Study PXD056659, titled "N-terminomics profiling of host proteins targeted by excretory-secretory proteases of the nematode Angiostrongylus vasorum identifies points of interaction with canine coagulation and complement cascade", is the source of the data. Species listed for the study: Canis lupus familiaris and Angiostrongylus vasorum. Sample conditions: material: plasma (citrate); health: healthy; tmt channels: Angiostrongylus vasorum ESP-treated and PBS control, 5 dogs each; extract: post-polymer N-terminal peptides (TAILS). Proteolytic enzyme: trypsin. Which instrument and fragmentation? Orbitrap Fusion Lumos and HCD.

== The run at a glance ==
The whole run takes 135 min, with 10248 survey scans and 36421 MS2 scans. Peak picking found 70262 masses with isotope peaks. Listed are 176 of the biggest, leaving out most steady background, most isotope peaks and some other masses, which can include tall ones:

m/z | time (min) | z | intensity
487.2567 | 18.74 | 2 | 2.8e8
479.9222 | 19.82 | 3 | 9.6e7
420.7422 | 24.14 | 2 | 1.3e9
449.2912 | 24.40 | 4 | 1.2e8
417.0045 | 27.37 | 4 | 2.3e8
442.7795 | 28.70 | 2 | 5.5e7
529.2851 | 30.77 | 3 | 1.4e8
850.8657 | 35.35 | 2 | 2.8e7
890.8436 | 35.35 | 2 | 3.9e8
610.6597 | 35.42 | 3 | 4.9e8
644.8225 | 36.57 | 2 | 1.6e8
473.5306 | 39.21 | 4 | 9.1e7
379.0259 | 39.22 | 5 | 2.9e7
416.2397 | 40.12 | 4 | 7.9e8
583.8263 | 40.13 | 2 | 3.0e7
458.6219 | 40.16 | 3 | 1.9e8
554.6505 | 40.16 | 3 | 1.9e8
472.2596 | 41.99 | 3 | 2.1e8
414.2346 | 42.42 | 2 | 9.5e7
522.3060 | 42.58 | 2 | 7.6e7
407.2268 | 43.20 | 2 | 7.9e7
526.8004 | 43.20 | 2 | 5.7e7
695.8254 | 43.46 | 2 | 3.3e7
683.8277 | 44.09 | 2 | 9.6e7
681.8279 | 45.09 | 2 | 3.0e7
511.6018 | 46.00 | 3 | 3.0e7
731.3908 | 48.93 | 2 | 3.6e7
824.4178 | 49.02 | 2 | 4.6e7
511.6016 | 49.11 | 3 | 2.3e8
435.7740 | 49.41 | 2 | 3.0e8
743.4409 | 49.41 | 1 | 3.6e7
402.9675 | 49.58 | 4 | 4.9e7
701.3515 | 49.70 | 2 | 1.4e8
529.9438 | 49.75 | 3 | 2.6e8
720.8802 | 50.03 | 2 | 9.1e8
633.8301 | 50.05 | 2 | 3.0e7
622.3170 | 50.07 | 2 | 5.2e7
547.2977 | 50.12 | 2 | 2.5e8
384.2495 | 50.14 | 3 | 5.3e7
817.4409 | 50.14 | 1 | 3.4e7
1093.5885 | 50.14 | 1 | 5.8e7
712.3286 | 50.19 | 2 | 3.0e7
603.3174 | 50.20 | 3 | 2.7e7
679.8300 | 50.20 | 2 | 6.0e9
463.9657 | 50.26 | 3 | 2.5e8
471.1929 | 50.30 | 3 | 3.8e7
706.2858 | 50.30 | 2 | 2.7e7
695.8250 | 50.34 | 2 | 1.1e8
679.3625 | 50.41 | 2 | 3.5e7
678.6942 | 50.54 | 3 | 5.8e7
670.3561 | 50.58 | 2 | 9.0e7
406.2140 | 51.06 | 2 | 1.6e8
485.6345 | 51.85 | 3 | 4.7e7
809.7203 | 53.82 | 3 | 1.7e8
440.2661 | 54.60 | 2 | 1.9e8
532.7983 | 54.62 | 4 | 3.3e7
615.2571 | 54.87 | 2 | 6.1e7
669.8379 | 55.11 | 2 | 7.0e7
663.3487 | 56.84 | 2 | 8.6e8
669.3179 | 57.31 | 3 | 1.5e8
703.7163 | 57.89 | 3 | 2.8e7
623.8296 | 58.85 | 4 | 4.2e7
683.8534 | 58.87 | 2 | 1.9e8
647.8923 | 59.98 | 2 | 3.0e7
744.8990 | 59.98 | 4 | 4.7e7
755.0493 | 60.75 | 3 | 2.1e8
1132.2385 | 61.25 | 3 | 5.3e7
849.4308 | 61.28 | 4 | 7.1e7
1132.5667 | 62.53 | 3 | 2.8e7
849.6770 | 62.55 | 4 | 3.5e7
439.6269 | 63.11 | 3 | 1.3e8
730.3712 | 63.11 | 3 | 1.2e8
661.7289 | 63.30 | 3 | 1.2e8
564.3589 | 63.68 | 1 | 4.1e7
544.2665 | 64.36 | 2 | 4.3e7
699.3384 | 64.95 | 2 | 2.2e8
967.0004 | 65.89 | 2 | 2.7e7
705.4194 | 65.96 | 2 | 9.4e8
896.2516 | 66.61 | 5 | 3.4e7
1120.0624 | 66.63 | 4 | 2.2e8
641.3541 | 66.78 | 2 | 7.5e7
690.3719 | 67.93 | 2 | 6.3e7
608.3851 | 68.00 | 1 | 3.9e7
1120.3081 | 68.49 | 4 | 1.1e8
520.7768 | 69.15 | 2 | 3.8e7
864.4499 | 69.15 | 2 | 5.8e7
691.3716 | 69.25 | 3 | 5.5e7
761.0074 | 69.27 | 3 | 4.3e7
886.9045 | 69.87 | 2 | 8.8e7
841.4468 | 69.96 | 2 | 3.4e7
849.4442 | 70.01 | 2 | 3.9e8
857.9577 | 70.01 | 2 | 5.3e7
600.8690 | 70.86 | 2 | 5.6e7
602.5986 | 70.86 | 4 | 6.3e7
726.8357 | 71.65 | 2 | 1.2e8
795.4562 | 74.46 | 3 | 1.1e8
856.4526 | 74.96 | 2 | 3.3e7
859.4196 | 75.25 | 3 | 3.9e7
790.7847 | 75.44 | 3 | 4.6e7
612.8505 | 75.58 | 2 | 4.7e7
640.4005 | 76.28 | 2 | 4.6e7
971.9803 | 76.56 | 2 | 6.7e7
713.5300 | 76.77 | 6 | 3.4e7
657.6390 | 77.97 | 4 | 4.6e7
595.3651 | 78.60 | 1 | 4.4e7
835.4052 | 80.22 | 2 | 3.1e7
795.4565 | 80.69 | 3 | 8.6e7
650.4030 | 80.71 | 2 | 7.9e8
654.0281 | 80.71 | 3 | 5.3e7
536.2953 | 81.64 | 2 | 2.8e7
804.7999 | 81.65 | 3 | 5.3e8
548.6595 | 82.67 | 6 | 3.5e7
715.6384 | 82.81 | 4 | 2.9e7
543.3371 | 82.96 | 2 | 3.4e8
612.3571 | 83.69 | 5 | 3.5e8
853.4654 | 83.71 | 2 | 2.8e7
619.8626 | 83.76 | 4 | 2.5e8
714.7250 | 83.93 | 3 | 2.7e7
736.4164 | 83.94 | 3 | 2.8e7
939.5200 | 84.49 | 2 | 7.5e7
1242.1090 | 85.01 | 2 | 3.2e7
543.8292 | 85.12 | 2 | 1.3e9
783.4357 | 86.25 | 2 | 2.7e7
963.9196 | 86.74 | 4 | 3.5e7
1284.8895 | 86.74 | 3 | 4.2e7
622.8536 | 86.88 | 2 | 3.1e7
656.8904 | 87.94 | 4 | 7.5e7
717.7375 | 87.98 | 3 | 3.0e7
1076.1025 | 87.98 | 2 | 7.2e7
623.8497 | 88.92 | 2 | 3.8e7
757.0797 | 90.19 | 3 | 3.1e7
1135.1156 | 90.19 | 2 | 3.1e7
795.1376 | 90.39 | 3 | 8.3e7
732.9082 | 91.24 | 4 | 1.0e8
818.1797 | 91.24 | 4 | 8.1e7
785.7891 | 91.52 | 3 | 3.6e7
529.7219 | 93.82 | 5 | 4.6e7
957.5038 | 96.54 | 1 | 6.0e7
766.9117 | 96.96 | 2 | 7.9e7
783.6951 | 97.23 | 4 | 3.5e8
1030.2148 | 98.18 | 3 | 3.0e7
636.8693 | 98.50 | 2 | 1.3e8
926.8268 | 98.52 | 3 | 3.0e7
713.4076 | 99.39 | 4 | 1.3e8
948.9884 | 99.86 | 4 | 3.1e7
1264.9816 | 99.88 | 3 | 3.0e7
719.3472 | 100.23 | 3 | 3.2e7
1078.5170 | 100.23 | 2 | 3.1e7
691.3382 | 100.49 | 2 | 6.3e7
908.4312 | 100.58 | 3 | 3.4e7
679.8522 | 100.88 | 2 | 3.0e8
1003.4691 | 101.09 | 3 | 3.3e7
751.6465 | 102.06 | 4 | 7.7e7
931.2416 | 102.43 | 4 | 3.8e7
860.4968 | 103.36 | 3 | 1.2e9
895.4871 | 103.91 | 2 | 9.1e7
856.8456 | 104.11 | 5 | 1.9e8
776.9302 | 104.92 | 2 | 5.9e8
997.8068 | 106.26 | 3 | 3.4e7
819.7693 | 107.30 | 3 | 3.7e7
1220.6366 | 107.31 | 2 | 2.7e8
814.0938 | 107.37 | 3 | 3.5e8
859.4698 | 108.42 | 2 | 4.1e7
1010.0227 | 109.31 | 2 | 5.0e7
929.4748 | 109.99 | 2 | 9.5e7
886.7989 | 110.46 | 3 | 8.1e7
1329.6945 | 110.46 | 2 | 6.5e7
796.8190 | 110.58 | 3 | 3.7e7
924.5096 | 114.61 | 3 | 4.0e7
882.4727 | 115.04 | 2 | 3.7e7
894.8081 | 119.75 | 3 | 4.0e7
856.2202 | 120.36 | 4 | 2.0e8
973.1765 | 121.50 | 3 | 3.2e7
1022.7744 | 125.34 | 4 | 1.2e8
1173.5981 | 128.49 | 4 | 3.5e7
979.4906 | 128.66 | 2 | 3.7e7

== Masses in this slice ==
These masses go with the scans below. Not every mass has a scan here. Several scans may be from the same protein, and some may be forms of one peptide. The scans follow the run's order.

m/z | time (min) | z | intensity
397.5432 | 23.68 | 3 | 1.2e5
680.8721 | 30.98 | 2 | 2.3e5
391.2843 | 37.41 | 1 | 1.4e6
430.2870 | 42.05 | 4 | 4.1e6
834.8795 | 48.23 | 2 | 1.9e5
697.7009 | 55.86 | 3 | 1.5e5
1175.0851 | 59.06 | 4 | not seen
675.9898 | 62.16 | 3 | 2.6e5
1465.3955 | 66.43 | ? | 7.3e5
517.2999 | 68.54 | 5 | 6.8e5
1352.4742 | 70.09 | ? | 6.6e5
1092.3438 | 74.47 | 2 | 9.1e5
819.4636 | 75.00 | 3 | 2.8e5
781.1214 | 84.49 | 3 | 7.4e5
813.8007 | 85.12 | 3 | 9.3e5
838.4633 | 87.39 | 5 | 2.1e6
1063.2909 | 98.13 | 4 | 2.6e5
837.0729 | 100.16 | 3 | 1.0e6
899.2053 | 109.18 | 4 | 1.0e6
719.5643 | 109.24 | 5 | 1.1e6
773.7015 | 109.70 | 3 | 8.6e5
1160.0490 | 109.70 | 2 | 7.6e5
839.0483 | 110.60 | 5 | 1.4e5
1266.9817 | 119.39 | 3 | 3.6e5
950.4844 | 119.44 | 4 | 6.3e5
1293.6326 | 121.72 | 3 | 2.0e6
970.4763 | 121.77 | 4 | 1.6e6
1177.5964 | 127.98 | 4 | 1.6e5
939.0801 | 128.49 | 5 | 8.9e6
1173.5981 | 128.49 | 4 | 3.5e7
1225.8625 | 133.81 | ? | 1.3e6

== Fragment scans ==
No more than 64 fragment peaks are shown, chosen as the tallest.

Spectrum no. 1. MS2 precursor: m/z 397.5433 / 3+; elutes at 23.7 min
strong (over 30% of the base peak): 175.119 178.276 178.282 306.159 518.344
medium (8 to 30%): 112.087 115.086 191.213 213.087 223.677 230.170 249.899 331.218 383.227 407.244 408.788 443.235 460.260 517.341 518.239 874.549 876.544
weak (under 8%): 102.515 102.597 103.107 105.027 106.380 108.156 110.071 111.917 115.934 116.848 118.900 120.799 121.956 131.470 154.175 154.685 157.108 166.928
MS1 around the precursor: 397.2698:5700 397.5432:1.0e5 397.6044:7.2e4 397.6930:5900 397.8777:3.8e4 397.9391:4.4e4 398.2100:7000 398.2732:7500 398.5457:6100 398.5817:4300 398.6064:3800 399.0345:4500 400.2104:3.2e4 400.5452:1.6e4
Fragment ions:
175.119  y1 +R
306.159  y2 +M
518.239  y4 +PD
331.218  b1 +(tmt)-T
460.260  b2 +E
443.235  b6++
157.108  y1-H2O
112.087  immonium R-NH3
230.170  tag ion
Best hit: (tmt)-TEGRPDMR (0.98)
From: Apolipoprotein M (APOM, A0A8C0MAQ8, Canis lupus)

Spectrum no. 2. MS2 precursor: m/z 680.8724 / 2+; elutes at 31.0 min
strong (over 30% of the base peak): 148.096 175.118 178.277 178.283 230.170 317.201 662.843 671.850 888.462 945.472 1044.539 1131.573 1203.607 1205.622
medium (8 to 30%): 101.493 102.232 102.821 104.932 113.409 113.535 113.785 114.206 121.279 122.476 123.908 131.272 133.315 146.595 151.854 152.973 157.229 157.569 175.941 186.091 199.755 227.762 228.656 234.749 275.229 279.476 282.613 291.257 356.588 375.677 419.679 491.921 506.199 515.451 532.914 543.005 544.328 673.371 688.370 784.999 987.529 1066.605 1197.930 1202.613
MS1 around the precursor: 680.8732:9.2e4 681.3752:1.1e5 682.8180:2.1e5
Fragment ions:
175.118  y1 +R
688.370  y6
945.472  y8 +QE
1044.539  y9 +V
317.201  b1 +(tmt)-S
544.328  b3 +VQ
673.371  b4 +E
888.462  b6 +SQ
987.529  b7 +V
230.170  tag ion
Best hit: (tmt)-SVQESQVAQR (0.99)
From: Apolipoprotein C-III (APOC3, P12279, Canis lupus)

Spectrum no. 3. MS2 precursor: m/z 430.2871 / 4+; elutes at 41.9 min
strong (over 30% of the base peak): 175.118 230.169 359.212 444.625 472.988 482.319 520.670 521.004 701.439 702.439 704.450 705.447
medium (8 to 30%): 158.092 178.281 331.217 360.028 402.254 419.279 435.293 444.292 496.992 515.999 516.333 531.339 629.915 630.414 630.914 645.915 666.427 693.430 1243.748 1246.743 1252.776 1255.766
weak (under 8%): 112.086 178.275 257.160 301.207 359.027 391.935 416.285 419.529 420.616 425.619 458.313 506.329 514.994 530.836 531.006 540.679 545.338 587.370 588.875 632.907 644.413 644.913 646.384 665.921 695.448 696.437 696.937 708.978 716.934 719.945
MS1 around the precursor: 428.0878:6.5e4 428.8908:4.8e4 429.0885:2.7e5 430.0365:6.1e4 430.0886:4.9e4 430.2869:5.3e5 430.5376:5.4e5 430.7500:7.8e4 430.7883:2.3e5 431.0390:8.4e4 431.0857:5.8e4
Fragment ions:
175.118  y1 +R
444.292  y4 +GLV
545.338  y5 +T
646.384  y6 +T
530.836  y8++ +GK(tmt)
301.207  b1 +(tmt)-A
391.935  b5+++
425.619  b6+++ +T
666.427  b7++ +G
444.625  b7+++
482.319  b8+++ +L
158.092  y1-NH3
257.160  y2-NH3
516.333  GK(tmt)T internal
112.086  immonium R-NH3
230.169  tag ion
Best hit: (tmt)-AK(tmt)GK(tmt)TTGLVR (0.98)
From: Inter-alpha-trypsin inhibitor heavy chain 2 (ITIH2, A0A8C0LRI0, Canis lupus)

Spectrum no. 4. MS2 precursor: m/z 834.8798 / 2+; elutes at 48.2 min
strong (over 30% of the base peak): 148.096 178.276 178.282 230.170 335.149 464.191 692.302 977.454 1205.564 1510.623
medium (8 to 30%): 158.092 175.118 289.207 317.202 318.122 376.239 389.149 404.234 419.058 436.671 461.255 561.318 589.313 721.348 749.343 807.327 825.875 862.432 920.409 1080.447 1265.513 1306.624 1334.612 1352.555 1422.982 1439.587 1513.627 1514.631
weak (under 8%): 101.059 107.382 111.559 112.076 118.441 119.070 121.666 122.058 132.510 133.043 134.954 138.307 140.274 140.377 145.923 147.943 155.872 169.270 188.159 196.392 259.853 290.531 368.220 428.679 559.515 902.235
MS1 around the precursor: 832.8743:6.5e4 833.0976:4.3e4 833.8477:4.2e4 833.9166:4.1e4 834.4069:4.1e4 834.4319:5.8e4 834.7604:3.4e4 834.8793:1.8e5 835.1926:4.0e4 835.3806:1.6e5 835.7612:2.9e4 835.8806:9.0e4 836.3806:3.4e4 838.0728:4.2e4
Fragment ions:
175.118  y1 +R
335.149  y2 +C(cam)
464.191  y3 +E
692.302  y5 +ID
807.327  y6 +D
920.409  y7 +L
1080.447  y8 +C(cam)
1265.513  y10 +GQ
1352.555  y11 +S
317.202  b1 +(tmt)-S
404.234  b2 +S
461.255  b3 +G
589.313  b4 +Q
749.343  b5 +C(cam)
862.432  b6 +L
977.454  b7 +D
1205.564  b9 +ID
1334.612  b10 +E
158.092  y1-NH3
318.122  y2-NH3
289.207  a1
376.239  a2
561.318  a4
721.348  a5
825.875  prec-H2O++
389.149  C(cam)LD internal
133.043  immonium C(cam)
230.170  tag ion
Best hit: (tmt)-SSGQC(cam)LDIDEC(cam)R (0.99)
From: Fibulin-5 (FBLN5, A0A8C0M0J8, Canis lupus)

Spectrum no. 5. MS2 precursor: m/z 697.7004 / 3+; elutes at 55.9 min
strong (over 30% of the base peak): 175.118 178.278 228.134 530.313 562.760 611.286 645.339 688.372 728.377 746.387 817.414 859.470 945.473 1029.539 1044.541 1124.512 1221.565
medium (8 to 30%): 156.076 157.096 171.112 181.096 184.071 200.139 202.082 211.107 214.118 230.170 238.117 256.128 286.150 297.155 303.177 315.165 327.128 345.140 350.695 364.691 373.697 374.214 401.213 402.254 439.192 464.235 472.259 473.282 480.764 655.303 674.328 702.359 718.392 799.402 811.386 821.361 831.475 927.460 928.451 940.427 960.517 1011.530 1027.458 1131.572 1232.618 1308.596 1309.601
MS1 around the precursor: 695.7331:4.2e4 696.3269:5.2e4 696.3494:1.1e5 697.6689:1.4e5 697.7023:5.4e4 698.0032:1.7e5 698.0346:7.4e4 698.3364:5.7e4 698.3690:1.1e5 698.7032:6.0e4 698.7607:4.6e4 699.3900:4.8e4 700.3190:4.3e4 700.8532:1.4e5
Compared with scan 2, this peptide measures about 730.35 Da heavier. Shared peaks include scan 2's y1, y6, y8 and y9.
Fragment ions:
175.118  y1 +R
303.177  y2 +Q
374.214  y3 +A
473.282  y4 +V
688.372  y6 +SQ
817.414  y7 +E
945.473  y8 +Q
1044.541  y9 +V
1131.572  y10 +S
1232.618  y11 +T
402.254  b2 +(tmt)-TA
530.313  b3 +Q
645.339  b4 +D
746.387  b5 +T
859.470  b6 +L
960.517  b7 +T
286.150  y2-NH3
799.402  y7-H2O
927.460  y8-H2O
928.451  y8-NH3
464.235  y8-H2O++
728.377  b5-H2O
1029.539  b8-H2O
718.392  a5
831.475  a6
171.112  VA internal
200.139  VQ-CO internal
228.134  VQ internal
297.155  SVQ-H2O internal
315.165  SVQ internal
327.128  QDT-H2O internal
345.140  QDT internal
230.170  tag ion
Best hit: (tmt)-TAQDTLTSVQESQVAQR (0.99)
From: Apolipoprotein C-III (APOC3, P12279, Canis lupus)

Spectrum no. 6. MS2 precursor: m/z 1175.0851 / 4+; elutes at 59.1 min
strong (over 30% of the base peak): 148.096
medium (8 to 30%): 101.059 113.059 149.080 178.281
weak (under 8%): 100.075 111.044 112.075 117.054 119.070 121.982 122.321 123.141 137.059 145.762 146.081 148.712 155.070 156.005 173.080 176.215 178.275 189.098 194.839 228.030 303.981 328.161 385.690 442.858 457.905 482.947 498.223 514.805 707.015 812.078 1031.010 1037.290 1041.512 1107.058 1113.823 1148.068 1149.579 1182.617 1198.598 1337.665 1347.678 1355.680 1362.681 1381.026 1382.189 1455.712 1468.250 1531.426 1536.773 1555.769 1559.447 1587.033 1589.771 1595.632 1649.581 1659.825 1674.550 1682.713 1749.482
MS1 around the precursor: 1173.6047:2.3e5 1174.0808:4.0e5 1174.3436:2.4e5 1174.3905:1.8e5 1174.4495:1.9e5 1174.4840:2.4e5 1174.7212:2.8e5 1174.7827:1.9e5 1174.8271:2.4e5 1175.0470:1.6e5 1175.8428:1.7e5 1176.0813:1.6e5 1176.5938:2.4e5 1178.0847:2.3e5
Fragment ions: no assignments
Best hit: no confident match

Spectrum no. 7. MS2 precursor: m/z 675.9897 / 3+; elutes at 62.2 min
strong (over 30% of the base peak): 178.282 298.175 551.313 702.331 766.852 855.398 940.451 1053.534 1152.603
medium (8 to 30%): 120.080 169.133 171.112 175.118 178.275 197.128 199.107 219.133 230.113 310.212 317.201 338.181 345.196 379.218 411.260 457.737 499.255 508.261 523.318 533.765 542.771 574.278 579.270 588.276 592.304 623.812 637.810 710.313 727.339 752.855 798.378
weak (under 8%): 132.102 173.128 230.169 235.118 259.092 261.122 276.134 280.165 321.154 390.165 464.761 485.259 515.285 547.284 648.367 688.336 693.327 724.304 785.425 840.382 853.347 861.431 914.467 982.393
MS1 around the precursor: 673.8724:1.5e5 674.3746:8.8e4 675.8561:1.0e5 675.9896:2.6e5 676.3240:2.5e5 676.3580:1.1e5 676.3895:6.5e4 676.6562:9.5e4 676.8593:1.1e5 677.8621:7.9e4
Fragment ions:
132.102  y1 +L
219.133  y2 +S
317.201  b1 +(tmt)-S
551.313  b3 +PH
648.367  b4 +P
785.425  b5 +H
914.467  b6 +E
457.737  b6++
508.261  b7++ +T
588.276  b8++ +C(cam)
637.810  b9++ +V
702.331  b10++ +E
766.852  b11++ +E
840.382  b12++ +F
499.255  b7-H2O++
579.270  b8-H2O++
693.327  b10-H2O++
523.318  a3
724.304  PHETC(cam)V internal
120.080  immonium F
230.169  tag ion
Best hit: (tmt)-SPHPHETC(cam)VEEFQSL (0.99)
From: Apolipoprotein M (APOM, A0A8C0MAQ8, Canis lupus)

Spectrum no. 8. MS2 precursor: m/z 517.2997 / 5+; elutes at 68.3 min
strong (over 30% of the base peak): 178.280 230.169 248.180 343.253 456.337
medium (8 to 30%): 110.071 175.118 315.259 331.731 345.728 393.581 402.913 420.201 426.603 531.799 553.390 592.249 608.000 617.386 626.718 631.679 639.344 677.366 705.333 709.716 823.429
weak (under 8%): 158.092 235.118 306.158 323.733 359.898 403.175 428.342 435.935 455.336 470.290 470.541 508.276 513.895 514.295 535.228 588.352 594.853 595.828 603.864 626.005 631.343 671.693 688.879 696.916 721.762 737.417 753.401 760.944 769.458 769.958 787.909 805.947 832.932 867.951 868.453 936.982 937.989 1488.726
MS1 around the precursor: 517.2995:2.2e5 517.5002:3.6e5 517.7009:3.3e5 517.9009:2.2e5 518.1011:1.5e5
Fragment ions:
175.118  y1 +R
306.158  y2 +M
420.201  y3 +N
535.228  y4 +D
592.249  y5 +G
705.333  y6 +I
531.799  y7++ +K(tmt)
595.828  y8++ +Q
639.344  y9++ +S
688.879  y10++ +V
753.401  y11++ +E
158.092  y1-NH3
403.175  y3-NH3
787.909  y12-H2O++
823.429  y13-H2O++
110.071  immonium H
230.169  tag ion
Best hit: (tmt)-ARLLPHASEVSQK(tmt)IGDNMR via the M+2 peak (0.90)
From: Apolipoprotein A-IV (APOA4, A0A8P0SHW2, Canis lupus)

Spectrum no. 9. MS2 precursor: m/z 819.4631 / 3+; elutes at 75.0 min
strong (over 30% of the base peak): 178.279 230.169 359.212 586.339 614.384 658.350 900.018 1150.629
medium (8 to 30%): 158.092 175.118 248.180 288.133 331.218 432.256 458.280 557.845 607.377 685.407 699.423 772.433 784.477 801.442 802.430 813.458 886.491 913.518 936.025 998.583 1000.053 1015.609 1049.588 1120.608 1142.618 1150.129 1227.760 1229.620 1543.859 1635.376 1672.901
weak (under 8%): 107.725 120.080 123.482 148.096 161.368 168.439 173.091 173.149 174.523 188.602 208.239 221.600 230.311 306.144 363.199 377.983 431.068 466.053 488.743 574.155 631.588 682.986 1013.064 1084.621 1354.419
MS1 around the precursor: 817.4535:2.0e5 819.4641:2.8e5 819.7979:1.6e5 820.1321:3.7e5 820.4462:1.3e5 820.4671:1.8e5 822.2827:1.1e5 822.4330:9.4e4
Fragment ions: no assignments
Best hit: no peptide assigned

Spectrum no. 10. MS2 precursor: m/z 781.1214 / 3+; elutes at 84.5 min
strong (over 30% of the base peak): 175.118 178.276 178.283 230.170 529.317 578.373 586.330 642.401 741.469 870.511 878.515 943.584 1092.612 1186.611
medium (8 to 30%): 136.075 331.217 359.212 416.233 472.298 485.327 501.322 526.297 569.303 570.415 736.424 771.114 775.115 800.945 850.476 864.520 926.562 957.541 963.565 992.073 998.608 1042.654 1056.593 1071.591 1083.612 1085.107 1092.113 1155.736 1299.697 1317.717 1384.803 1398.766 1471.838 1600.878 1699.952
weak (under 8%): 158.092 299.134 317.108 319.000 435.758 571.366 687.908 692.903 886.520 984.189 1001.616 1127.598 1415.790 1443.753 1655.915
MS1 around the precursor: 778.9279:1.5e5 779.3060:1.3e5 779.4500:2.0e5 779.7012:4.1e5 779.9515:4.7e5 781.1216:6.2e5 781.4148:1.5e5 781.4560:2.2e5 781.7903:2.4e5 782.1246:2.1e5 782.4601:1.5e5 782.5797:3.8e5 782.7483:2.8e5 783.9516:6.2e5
Fragment ions:
175.118  y1 +R
586.330  y6
943.584  y7 +K(tmt)
472.298  y7++
1042.654  y8 +V
1155.736  y9 +L
578.373  y9++
1071.591  b8
1186.611  b9 +D
1299.697  b10 +L
1398.766  b11 +V
878.515  b12++ +K(tmt)
158.092  y1-NH3
569.303  y6-NH3
926.562  y7-NH3
775.115  prec-H2O+++
299.134  PGGS internal
570.415  LVK(tmt) internal
230.170  tag ion
Best hit: (tmt)-VQLVESGEDLVK(tmt)PGGSLR (0.90)
From: Ig-like domain-containing protein (A0A8C0NJD6, Canis lupus)

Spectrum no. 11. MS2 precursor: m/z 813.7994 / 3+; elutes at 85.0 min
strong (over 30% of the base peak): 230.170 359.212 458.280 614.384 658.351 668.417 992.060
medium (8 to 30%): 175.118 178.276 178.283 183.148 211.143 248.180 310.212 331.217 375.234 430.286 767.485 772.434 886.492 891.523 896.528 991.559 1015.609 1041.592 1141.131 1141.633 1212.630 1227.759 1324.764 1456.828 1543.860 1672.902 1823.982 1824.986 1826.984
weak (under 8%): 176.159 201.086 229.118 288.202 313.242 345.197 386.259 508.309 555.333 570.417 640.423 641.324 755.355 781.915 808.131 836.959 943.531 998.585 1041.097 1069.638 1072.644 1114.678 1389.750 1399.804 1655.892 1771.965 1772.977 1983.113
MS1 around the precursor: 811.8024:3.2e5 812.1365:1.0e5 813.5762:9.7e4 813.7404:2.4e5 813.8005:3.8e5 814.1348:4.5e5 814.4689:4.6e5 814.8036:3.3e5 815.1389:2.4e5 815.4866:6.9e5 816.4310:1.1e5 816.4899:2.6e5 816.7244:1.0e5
Fragment ions:
175.118  y1 +R
288.202  y2 +L
375.234  y3 +S
1399.804  y11
1456.828  y12 +G
1543.860  y13 +S
772.434  y13++
1672.902  y14 +E
836.959  y14++
1771.965  y15 +V
886.492  y15++
991.559  y17++ +PL
1041.097  y18++ +V
359.212  b1 +(tmt)-E
458.280  b2 +V
555.333  b3 +P
668.417  b4 +L
767.485  b5 +V
896.528  b6 +E
331.217  a1
430.286  a2
640.423  a4
183.148  PL-CO internal
211.143  PL internal
229.118  VE internal
310.212  VPL internal
570.417  LVK(tmt) internal
230.170  tag ion
992.060  y17++ isotope
1041.592  y18++ isotope
1772.977  y15 isotope
Best hit: (tmt)-EVPLVESGEDLVK(tmt)PGGSLR (0.75)

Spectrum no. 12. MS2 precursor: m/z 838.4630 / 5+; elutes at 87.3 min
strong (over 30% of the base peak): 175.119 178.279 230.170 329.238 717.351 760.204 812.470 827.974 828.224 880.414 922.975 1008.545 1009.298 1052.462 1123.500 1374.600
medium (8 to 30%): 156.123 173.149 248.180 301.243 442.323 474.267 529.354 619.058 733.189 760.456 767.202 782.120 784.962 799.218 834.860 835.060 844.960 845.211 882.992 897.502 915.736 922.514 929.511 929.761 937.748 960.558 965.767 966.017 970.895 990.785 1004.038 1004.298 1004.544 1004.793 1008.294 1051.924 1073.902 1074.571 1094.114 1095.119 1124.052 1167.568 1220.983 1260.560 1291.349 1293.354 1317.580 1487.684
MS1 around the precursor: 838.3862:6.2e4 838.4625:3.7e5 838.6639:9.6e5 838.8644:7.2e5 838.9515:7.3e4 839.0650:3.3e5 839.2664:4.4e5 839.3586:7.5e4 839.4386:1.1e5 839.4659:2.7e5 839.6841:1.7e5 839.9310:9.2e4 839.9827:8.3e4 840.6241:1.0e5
Fragment ions:
175.119  y1 +R
474.267  y4 +ALD
717.351  y7 +GGE
880.414  y8 +Y
1052.462  y10 +GD
1123.500  y11 +A
1260.560  y12 +H
1317.580  y13 +G
1374.600  y14 +G
1487.684  y15 +I
922.975  y16++ +K(tmt)
1124.052  y19++ +TWD
1167.568  y20++ +S
329.238  b1 +(tmt)-V
442.323  b2 +L
529.354  b3 +S
812.470  b6 +PAD
619.058  b11+++
782.120  b15+++
301.243  a1
834.860  prec-H2O^5
835.060  prec-NH3^5
230.170  tag ion
Best hit: (tmt)-VLSPADK(tmt)TNIK(tmt)STWDK(tmt)IGGHAGDYGGEALDR (0.99)
From: Hemoglobin subunit alpha (HBA, P60529, Canis lupus) (or a close relative)

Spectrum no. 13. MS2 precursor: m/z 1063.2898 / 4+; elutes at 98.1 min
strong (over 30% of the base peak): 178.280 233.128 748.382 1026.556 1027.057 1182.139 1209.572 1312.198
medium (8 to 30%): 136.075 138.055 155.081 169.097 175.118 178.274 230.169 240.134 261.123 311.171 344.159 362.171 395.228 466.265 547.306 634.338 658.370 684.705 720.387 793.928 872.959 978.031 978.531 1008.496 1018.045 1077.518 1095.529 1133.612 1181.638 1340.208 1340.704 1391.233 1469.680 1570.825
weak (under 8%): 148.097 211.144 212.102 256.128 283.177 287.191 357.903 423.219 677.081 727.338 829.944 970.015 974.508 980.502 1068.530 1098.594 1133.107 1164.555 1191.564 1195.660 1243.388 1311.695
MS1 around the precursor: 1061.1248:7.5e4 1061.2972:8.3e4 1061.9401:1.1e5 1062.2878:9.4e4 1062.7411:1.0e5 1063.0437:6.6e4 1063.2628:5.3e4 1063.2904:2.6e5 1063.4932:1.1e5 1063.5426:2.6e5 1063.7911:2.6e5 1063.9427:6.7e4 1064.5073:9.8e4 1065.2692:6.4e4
Fragment ions:
175.118  y1 +R
658.370  y5
793.928  y13++
872.959  y15++ +SA
978.031  y17++ +PL
1026.556  y18++ +P
684.705  y18+++
1133.107  y21++ +AAA
1181.638  y22++ +P
1311.695  y24++ +PY
1340.208  y25++ +G
287.191  b1 +(tmt)-G
547.306  b3 +PY
634.338  b4 +S
748.382  b5 +N
1008.496  b7 +PY
1095.529  b8 +S
1209.572  b9 +N
1469.680  b11 +PY
1195.660  y10-NH3
1018.045  y18-NH3++
1077.518  b8-H2O
1191.564  b9-H2O
720.387  a5
980.502  a7
155.081  GP internal
169.097  PA internal
211.144  PL internal
212.102  NP internal
233.128  PY-CO internal
240.134  PAA internal
256.128  TGP internal
261.123  PY internal
311.171  PAAA internal
344.159  PYT-H2O internal
362.171  PYT internal
395.228  PPLS internal
466.265  PPLSA internal
136.075  immonium Y
230.169  tag ion
978.531  y17++ isotope
1027.057  y18++ isotope
1133.612  y21++ isotope
1182.139  y22++ isotope
1312.198  y24++ isotope
1340.704  y25++ isotope
Best hit: (tmt)-GPYSNPYSNPYTGPYPAAAPPLSAPNYPTISRPLIC(cam)R via the M+1 peak (0.99)
From: Fibulin-5 (FBLN5, A0A8C0M0J8, Canis lupus)

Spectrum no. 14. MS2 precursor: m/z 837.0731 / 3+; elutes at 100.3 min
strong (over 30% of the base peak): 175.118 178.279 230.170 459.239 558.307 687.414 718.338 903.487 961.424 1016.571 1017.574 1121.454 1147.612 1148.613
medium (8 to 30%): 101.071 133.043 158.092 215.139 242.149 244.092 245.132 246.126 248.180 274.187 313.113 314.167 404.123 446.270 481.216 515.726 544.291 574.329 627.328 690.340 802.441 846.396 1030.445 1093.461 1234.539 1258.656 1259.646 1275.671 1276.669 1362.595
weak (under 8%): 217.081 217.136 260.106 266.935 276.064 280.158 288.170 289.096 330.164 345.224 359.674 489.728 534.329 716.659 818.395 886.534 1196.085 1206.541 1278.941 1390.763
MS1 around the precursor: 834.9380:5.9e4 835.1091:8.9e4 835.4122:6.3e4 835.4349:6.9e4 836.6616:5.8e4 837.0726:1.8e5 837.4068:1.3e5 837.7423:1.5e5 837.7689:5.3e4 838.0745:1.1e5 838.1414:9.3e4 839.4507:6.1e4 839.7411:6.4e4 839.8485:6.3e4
Fragment ions:
175.118  y1 +R
274.187  y2 +V
345.224  y3 +A
446.270  y4 +T
574.329  y5 +Q
687.414  y6 +I
802.441  y7 +D
903.487  y8 +T
1016.571  y9 +I
1147.612  y10 +M
1275.671  y11 +Q
459.239  b3 +(tmt)-GGD
558.307  b4 +V
718.338  b5 +C(cam)
846.396  b6 +Q
961.424  b7 +D
1121.454  b8 +C(cam)
1234.539  b9 +I
1362.595  b10 +Q
158.092  y1-NH3
690.340  a5
1093.461  a8
1206.541  a9
215.139  IT internal
217.081  TD internal
217.136  MI-CO internal
242.149  IQ internal
244.092  QD internal
245.132  MI internal
260.106  VC(cam) internal
276.064  DC(cam) internal
289.096  C(cam)Q internal
330.164  ITD internal
404.123  C(cam)QD internal
101.071  immonium Q
133.043  immonium C(cam)
230.170  tag ion
1017.574  y9 isotope
1148.613  y10 isotope
1276.669  y11 isotope
Best hit: (tmt)-GGDVC(cam)QDC(cam)IQMITDIQTAVR (0.99)
From: Prosaposin (A0A8C0N508, Canis lupus)

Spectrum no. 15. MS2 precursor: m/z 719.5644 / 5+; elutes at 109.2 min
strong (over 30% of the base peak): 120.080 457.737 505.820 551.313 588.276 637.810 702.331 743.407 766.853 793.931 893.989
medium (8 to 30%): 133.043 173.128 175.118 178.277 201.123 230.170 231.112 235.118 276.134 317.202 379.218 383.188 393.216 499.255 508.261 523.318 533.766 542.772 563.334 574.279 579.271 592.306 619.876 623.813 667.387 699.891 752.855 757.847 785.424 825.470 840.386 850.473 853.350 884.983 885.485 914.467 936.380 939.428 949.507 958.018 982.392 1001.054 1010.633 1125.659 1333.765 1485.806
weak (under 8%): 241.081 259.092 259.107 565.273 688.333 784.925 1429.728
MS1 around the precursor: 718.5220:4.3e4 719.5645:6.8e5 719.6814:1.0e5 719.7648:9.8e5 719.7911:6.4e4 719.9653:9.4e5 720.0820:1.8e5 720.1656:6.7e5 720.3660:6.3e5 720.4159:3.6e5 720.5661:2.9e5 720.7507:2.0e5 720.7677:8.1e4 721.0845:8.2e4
Compared with scan 7, the neutral mass is about 1567.84 Da heavier. The peaks in common include that scan's b6, b6++, b7++, b8++, b9++, b10++, b11++ and b12++.
Fragment ions:
175.118  y1 +R
1010.633  y6
505.820  y6++
1125.659  y7 +D
563.334  y7++
619.876  y8++ +L
699.891  y9++ +C(cam)
1485.806  y10 +S
743.407  y10++
793.931  y11++ +T
850.473  y12++ +L
893.989  y13++ +S
958.018  y14++ +Q
317.202  b1 +(tmt)-S
551.313  b3 +PH
785.424  b5 +PH
393.216  b5++
914.467  b6 +E
457.737  b6++
508.261  b7++ +T
588.276  b8++ +C(cam)
637.810  b9++ +V
702.331  b10++ +E
766.853  b11++ +E
840.386  b12++ +F
784.925  y11-H2O++
884.983  y13-H2O++
949.507  y14-NH3++
499.255  b7-H2O++
579.271  b8-H2O++
757.847  b11-H2O++
523.318  a3
173.128  SL-CO internal
201.123  SL internal
235.118  PH internal
241.081  EE-H2O internal
259.092  EE internal
276.134  FQ internal
120.080  immonium F
133.043  immonium C(cam)
230.170  tag ion
885.485  y13-H2O++ isotope
Best hit: (tmt)-SPHPHETC(cam)VEEFQSLTSC(cam)LDFK(tmt)AFLR (0.99)
From: Apolipoprotein M (APOM, A0A8C0MAQ8, Canis lupus)

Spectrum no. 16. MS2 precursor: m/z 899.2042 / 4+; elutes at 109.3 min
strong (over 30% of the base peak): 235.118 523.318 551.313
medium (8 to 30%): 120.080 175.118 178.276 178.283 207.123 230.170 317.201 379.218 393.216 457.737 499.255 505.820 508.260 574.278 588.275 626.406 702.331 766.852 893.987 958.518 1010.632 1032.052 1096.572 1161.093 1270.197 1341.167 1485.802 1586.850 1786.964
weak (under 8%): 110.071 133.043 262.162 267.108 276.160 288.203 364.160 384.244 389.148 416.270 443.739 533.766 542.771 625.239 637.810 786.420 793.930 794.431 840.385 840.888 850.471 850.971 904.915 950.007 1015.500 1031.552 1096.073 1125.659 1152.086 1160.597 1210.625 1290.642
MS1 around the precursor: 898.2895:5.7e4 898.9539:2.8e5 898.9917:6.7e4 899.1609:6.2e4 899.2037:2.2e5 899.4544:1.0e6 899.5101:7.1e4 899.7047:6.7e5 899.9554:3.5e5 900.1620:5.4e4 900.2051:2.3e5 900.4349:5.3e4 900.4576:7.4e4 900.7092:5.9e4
Same neutral mass as scan 15, at another charge and at about the same time. The peaks in common include scan 15's y1, y6, y6++, y7, y10, y11++, y12++ and y13++.
Fragment ions:
175.118  y1 +R
288.203  y2 +L
1010.632  y6
505.820  y6++
1125.659  y7 +D
1485.802  y10 +SC(cam)L
1586.850  y11 +T
793.930  y11++
850.471  y12++ +L
1786.964  y13 +S
893.987  y13++
1031.552  y15++ +FQ
1096.073  y16++ +E
1160.597  y17++ +E
317.201  b1 +(tmt)-S
551.313  b3 +PH
276.160  b3++
393.216  b5++ +PH
457.737  b6++ +E
508.260  b7++ +T
588.275  b8++ +C(cam)
637.810  b9++ +V
702.331  b10++ +E
766.852  b11++ +E
840.385  b12++ +F
1152.086  y17-NH3++
499.255  b7-H2O++
523.318  a3
207.123  PH-CO internal
235.118  PH internal
267.108  HE internal
364.160  PHE internal
389.148  C(cam)VE internal
625.239  PHETC(cam) internal
110.071  immonium H
120.080  immonium F
133.043  immonium C(cam)
230.170  tag ion
794.431  y11++ isotope
840.888  b12++ isotope
850.971  y12++ isotope
1032.052  y15++ isotope
1096.572  y16++ isotope
1161.093  y17++ isotope
Best hit: (tmt)-SPHPHETC(cam)VEEFQSLTSC(cam)LDFK(tmt)AFLR (0.99)
From: Apolipoprotein M (APOM, A0A8C0MAQ8, Canis lupus)

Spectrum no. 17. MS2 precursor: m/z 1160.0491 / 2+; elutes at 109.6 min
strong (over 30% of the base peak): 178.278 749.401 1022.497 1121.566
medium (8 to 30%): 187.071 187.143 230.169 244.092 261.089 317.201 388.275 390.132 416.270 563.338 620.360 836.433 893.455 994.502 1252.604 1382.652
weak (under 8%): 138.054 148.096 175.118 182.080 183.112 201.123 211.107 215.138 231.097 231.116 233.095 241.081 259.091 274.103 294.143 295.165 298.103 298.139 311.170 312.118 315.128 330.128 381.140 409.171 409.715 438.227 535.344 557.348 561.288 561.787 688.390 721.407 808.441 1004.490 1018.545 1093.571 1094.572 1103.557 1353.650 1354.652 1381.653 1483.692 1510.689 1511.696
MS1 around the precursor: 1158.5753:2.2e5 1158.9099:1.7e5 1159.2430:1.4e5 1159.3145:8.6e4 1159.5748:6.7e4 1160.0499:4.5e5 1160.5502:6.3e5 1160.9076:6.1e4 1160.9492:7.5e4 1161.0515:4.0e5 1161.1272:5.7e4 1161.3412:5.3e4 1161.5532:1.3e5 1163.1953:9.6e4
Fragment ions:
182.080  y1 +Y
295.165  y2 +L
317.201  b1 +(tmt)-S
416.270  b2 +V
563.338  b3 +F
620.360  b4 +G
749.401  b5 +E
836.433  b6 +S
893.455  b7 +G
1022.497  b8 +E
1121.566  b9 +V
1252.604  b10 +M
1381.653  b11 +E
1510.689  b12 +E
1004.490  b8-H2O
1103.557  b9-H2O
388.275  a2
535.344  a3
721.407  a5
808.441  a6
994.502  a8
1093.571  a9
1353.650  a11
183.112  VT-H2O internal
187.071  GE internal
187.143  TL-CO internal
201.123  VT internal
215.138  TL internal
231.097  EE-CO internal
231.116  VM internal
233.095  ME-CO internal
241.081  EE-H2O internal
244.092  DQ internal
259.091  EE internal
261.089  ME internal
274.103  GES internal
312.118  EEA-H2O internal
315.128  ADQ internal
330.128  EEA internal
390.132  MEE internal
230.169  tag ion
1354.652  a11 isotope
1511.696  b12 isotope
Best hit: (tmt)-SVFGESGEVMEEADQVTLY (0.99)
From: Inter-alpha-trypsin inhibitor heavy chain 2 (ITIH2, A0A8C0LRI0, Canis lupus)

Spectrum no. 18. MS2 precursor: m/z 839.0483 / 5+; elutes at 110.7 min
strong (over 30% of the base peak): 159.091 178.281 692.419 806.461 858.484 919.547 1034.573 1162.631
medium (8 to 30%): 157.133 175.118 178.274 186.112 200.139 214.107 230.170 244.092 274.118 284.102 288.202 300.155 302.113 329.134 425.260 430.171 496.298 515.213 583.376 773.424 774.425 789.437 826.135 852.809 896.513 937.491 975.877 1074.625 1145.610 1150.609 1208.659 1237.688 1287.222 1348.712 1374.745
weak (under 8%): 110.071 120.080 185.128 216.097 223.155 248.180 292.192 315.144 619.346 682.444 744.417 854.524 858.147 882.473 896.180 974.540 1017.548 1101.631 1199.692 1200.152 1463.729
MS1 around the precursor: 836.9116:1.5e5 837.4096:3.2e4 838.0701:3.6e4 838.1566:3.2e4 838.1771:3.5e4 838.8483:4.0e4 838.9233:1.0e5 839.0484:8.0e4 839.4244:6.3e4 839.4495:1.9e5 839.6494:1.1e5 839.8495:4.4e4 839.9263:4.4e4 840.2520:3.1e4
Fragment ions:
175.118  y1 +R
1074.625  y6
1237.688  y7 +Y
619.346  y7++
1374.745  y8 +H
744.417  y9++ +L
882.473  y11++ +FE
826.135  y16+++
1287.222  y17++ +P
858.484  y17+++
896.180  y18+++ +L
185.128  b2 +AL
300.155  b3 +D
1150.609  b19++
937.491  y12-H2O++
157.133  a2
583.376  PGAK(tmt) internal
682.444  PGAK(tmt)V internal
110.071  immonium H
120.080  immonium F
159.091  immonium W
230.170  tag ion
896.513  y18+++ isotope
Best hit: ALDMENFQTEVNILPGAK(tmt)VQFELHYQEVK(tmt)WR (0.90)
From: Inter-alpha-trypsin inhibitor heavy chain 2 (ITIH2, A0A8C0LRI0, Canis lupus)

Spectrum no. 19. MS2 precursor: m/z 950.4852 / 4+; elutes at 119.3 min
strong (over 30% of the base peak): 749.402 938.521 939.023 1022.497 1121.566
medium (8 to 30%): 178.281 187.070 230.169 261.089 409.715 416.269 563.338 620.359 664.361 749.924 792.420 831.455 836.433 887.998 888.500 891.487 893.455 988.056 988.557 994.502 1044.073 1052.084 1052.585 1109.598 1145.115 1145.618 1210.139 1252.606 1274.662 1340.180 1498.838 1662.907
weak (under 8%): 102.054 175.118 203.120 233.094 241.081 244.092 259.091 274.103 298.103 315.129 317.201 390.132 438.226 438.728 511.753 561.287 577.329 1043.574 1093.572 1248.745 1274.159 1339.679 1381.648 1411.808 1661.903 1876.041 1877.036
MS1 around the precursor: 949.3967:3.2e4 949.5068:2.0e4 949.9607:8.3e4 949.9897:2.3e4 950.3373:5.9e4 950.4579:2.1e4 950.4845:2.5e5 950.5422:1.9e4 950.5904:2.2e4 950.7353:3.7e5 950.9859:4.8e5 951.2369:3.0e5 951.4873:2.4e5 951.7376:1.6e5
Compared with scan 17, this peptide measures about 1479.83 Da heavier. Recurring here: that scan's b4, b5, b6, b7, b8, b9, b10 and b11. Shifted by that mass: that scan's y1 to 1661.903 (y12 here).
Fragment ions:
175.118  y1 +R
577.329  y5
664.361  y6 +S
792.420  y7 +Q
891.487  y8 +V
1248.745  y9 +K(tmt)
1411.808  y10 +Y
1498.838  y11 +S
749.924  y11++
1661.903  y12 +Y
831.455  y12++
887.998  y13++ +L
1876.041  y14 +T
938.521  y14++
988.056  y15++ +V
1052.084  y16++ +Q
1109.598  y17++ +D
1145.115  y18++ +A
1274.159  y20++ +EE
1339.679  y21++ +M
317.201  b1 +(tmt)-S
416.269  b2 +V
563.338  b3 +F
620.359  b4 +G
749.402  b5 +E
836.433  b6 +S
893.455  b7 +G
1022.497  b8 +E
1121.566  b9 +V
1252.606  b10 +M
1381.648  b11 +E
1043.574  y16-NH3++
994.502  a8
1093.572  a9
187.070  GE internal
233.094  ME-CO internal
241.081  EE-H2O internal
244.092  DQ internal
259.091  EE internal
261.089  ME internal
274.103  GES internal
315.129  ADQ internal
390.132  MEE internal
102.054  immonium E
230.169  tag ion
888.500  y13++ isotope
939.023  y14++ isotope
988.557  y15++ isotope
1044.073  y16-NH3++ isotope
1052.585  y16++ isotope
1145.618  y18++ isotope
1340.180  y21++ isotope
1662.907  y12 isotope
1877.036  y14 isotope
Best hit: (tmt)-SVFGESGEVMEEADQVTLYSYK(tmt)VQSTITSR (0.99)
From: Inter-alpha-trypsin inhibitor heavy chain 2 (ITIH2, A0A8C0LRI0, Canis lupus)

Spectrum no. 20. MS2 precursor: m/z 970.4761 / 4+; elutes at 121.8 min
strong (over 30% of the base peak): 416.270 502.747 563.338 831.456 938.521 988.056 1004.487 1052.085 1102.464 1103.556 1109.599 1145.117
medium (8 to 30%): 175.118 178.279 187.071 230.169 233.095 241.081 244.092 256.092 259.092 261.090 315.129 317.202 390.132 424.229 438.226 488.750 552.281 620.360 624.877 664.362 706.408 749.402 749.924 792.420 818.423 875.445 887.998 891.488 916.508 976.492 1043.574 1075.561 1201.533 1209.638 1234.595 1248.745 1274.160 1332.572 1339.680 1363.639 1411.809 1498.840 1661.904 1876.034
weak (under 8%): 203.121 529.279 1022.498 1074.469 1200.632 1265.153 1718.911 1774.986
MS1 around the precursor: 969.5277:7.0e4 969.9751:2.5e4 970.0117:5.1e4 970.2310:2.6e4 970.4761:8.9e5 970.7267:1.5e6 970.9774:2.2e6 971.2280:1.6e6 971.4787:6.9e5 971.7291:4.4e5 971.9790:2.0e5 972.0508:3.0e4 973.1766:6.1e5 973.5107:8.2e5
Against scan 19, the neutral mass is about 79.96 Da heavier. The peaks in common include scan 19's y14, y14++, y15++, y16++, y17++, y18++, y20++ and y21++. Shifted by that mass: that scan's b8 to 1102.464, b9 to 1201.533, b10 to 1332.572.
Fragment ions:
175.118  y1 +R
664.362  y6
792.420  y7 +Q
891.488  y8 +V
1248.745  y9 +K(tmt)
624.877  y9++
1411.809  y10 +Y
706.408  y10++
1498.840  y11 +S
749.924  y11++
1661.904  y12 +Y
831.456  y12++
1774.986  y13 +L
887.998  y13++
1876.034  y14 +T
938.521  y14++
988.056  y15++ +V
1052.085  y16++ +Q
1109.599  y17++ +D
1145.117  y18++ +A
1209.638  y19++ +E
1274.160  y20++ +E
1339.680  y21++ +M
317.202  b1 +(tmt)-S
416.270  b2 +V
563.338  b3 +F
620.360  b4 +G
749.402  b5 +E
1102.464  b8 +S(ph)GE
1201.533  b9 +V
1332.572  b10 +M
1043.574  y16-NH3++
1200.632  y19-H2O++
1265.153  y20-H2O++
818.423  b6-H3PO4
875.445  b7-H3PO4
1004.487  b8-H3PO4
1103.556  b9-H3PO4
1234.595  b10-H3PO4
1363.639  b11-H3PO4
1074.469  a8
187.071  GE internal
233.095  ME-CO internal
241.081  EE-H2O internal
244.092  DQ internal
259.092  EE internal
261.090  ME internal
315.129  ADQ internal
390.132  MEE internal
230.169  tag ion
Best hit: (tmt)-SVFGES(ph)GEVMEEADQVTLYSYK(tmt)VQSTITSR (0.99)
From: Inter-alpha-trypsin inhibitor heavy chain 2 (ITIH2, A0A8C0LRI0, Canis lupus)

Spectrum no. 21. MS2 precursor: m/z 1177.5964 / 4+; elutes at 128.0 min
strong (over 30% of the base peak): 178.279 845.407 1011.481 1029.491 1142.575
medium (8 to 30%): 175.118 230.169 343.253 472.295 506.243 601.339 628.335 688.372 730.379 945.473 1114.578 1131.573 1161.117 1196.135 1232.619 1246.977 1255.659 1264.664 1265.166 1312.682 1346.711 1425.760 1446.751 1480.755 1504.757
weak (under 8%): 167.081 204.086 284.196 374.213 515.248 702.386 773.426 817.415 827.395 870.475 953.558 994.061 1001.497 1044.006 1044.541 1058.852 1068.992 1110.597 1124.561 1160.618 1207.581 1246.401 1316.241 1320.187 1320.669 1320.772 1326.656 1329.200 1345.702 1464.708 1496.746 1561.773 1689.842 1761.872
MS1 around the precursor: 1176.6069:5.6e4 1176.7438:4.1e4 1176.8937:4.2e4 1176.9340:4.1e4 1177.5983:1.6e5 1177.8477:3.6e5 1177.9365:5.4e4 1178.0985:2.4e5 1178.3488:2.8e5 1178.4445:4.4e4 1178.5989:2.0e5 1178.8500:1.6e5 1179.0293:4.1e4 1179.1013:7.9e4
Compared with scan 5, the neutral mass is about 2616.28 Da heavier. The peaks in common include that scan's y1, y3, y6, y7, y8, y9, y10 and y11.
Fragment ions:
175.118  y1 +R
374.213  y3 +AQ
688.372  y6 +SQV
817.415  y7 +E
945.473  y8 +Q
1044.541  y9 +V
1131.573  y10 +S
1232.619  y11 +T
1345.702  y12 +L
1446.751  y13 +T
1561.773  y14 +D
1689.842  y15 +Q
1160.618  y19++
1196.135  y20++ +A
1264.664  y21++ +H
1326.656  y34+++
343.253  b1 +(tmt)-L
472.295  b2 +E
601.339  b3 +E
730.379  b4 +E
845.407  b5 +D
1029.491  b7 +PS
1142.575  b8 +L
1255.659  b9 +L
1312.682  b10 +G
1425.760  b11 +L
1320.187  y22-NH3++
827.395  b5-H2O
1011.481  b7-H2O
1124.561  b8-H2O
702.386  a4
1001.497  a7
1114.578  a8
284.196  LLG internal
230.169  tag ion
1265.166  y21++ isotope
1346.711  y12 isotope
Best hit: (tmt)-LEEEDPSLLGLMQGYM(ox)QHATK(tmt)TAQDTLTSVQESQVAQR (0.50); (tmt)-LEEEDPSLLGLM(ox)QGYMQHATK(tmt)TAQDTLTSVQESQVAQR (0.45)
From: Apolipoprotein C-III (APOC3, P12279, Canis lupus)

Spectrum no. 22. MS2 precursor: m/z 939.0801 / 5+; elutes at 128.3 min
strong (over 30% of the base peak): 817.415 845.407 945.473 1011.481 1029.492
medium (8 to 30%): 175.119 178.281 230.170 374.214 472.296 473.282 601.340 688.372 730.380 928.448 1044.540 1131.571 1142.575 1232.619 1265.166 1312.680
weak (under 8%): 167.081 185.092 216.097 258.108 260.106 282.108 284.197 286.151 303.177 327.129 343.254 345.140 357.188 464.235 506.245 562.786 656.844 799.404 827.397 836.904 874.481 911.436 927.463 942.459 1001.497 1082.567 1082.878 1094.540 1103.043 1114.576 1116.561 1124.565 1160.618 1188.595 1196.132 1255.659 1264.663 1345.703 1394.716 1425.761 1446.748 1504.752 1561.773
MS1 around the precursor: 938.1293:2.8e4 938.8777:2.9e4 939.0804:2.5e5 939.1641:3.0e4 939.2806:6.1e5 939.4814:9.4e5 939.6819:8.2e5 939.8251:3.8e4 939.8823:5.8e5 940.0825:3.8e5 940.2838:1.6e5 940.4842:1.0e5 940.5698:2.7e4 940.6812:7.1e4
Against scan 5, this peptide measures about 2600.28 Da heavier. Shared peaks include scan 5's y3, y4, y6, y7, y8, y9, y10 and y11.
Fragment ions:
175.119  y1 +R
303.177  y2 +Q
374.214  y3 +A
473.282  y4 +V
688.372  y6 +SQ
817.415  y7 +E
945.473  y8 +Q
1044.540  y9 +V
1131.571  y10 +S
1232.619  y11 +T
1345.703  y12 +L
1446.748  y13 +T
1561.773  y14 +D
1160.618  y19++
1196.132  y20++ +A
1264.663  y21++ +H
343.254  b1 +(tmt)-L
472.296  b2 +E
601.340  b3 +E
730.380  b4 +E
845.407  b5 +D
942.459  b6 +P
1029.492  b7 +S
1142.575  b8 +L
1255.659  b9 +L
1312.680  b10 +G
1425.761  b11 +L
286.151  y2-NH3
357.188  y3-NH3
799.404  y7-H2O
927.463  y8-H2O
928.448  y8-NH3
464.235  y8-H2O++
836.904  y15-NH3++
827.397  b5-H2O
1011.481  b7-H2O
1124.565  b8-H2O
1001.497  a7
1114.576  a8
167.081  PS-H2O internal
185.092  PS internal
216.097  SQ internal
258.108  QE internal
260.106  MQ internal
284.197  LLG internal
327.129  QDT-H2O internal
345.140  QDT internal
230.170  tag ion
1265.166  y21++ isotope
Best hit: (tmt)-LEEEDPSLLGLMQGYMQHATK(tmt)TAQDTLTSVQESQVAQR (0.99)
From: Apolipoprotein C-III (APOC3, P12279, Canis lupus)

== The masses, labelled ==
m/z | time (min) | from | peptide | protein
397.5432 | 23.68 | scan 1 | (tmt)-TEGRPDMR | APOM
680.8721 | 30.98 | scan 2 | (tmt)-SVQESQVAQR | APOC3
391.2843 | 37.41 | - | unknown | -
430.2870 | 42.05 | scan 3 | (tmt)-AK(tmt)GK(tmt)TTGLVR | ITIH2
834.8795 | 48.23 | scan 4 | (tmt)-SSGQC(cam)LDIDEC(cam)R | FBLN5
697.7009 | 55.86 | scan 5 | (tmt)-TAQDTLTSVQESQVAQR | APOC3
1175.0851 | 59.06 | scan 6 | unknown | -
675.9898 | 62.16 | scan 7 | (tmt)-SPHPHETC(cam)VEEFQSL | APOM
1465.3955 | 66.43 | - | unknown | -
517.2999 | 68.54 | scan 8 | (tmt)-ARLLPHASEVSQK(tmt)IGDNMR via the M+2 peak | APOA4
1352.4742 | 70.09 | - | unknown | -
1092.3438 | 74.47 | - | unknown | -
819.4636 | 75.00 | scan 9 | unknown | -
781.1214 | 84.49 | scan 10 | (tmt)-VQLVESGEDLVK(tmt)PGGSLR | Ig-like domain-containing protein (A0A8C0NJD6)
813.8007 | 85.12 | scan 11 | (tmt)-EVPLVESGEDLVK(tmt)PGGSLR (uncertain) | -
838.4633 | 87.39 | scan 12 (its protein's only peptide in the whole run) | (tmt)-VLSPADK(tmt)TNIK(tmt)STWDK(tmt)IGGHAGDYGGEALDR | HBA (or a close relative) (rests on one peptide)
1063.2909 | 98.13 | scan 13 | (tmt)-GPYSNPYSNPYTGPYPAAAPPLSAPNYPTISRPLIC(cam)R via the M+1 peak | FBLN5
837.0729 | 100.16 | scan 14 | (tmt)-GGDVC(cam)QDC(cam)IQMITDIQTAVR | Prosaposin (A0A8C0N508)
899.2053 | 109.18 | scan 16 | (tmt)-SPHPHETC(cam)VEEFQSLTSC(cam)LDFK(tmt)AFLR | APOM
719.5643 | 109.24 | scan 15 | (tmt)-SPHPHETC(cam)VEEFQSLTSC(cam)LDFK(tmt)AFLR | APOM
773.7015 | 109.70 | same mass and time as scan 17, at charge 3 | (tmt)-SVFGESGEVMEEADQVTLY | ITIH2
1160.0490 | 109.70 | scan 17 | (tmt)-SVFGESGEVMEEADQVTLY | ITIH2
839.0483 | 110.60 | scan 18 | ALDMENFQTEVNILPGAK(tmt)VQFELHYQEVK(tmt)WR | ITIH2
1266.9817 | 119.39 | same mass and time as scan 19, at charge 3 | (tmt)-SVFGESGEVMEEADQVTLYSYK(tmt)VQSTITSR | ITIH2
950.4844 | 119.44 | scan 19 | (tmt)-SVFGESGEVMEEADQVTLYSYK(tmt)VQSTITSR | ITIH2
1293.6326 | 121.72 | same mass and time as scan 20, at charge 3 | (tmt)-SVFGES(ph)GEVMEEADQVTLYSYK(tmt)VQSTITSR | ITIH2
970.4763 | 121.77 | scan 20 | (tmt)-SVFGES(ph)GEVMEEADQVTLYSYK(tmt)VQSTITSR | ITIH2
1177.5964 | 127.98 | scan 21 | (tmt)-LEEEDPSLLGLMQGYM(ox)QHATK(tmt)TAQDTLTSVQESQVAQR (site uncertain) | APOC3
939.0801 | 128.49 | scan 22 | (tmt)-LEEEDPSLLGLMQGYMQHATK(tmt)TAQDTLTSVQESQVAQR | APOC3
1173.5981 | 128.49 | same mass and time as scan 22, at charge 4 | (tmt)-LEEEDPSLLGLMQGYMQHATK(tmt)TAQDTLTSVQESQVAQR | APOC3
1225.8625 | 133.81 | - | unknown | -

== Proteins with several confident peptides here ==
- Scans 1, 7, 15 and 16: 3 peptides of Apolipoprotein M (APOM, A0A8C0MAQ8, Canis lupus). These scans cover residues 113-120 and 150-175 of its 188 residues.
- Scans 2, 5, 21 and 22: 3 peptides of Apolipoprotein C-III (APOC3, P12279, Canis lupus). These scans cover residues 21-58 of its 100 residues.
- Scans 3, 17, 18, 19 and 20: 4 peptides of Inter-alpha-trypsin inhibitor heavy chain 2 (ITIH2, A0A8C0LRI0, Canis lupus). These scans cover residues 55-84, 147-156 and 159-189 of its 946 residues.
- Scans 4 and 13: 2 peptides of Fibulin-5 (FBLN5, A0A8C0M0J8, Canis lupus). These scans cover residues 36-47 and 78-114 of its 448 residues.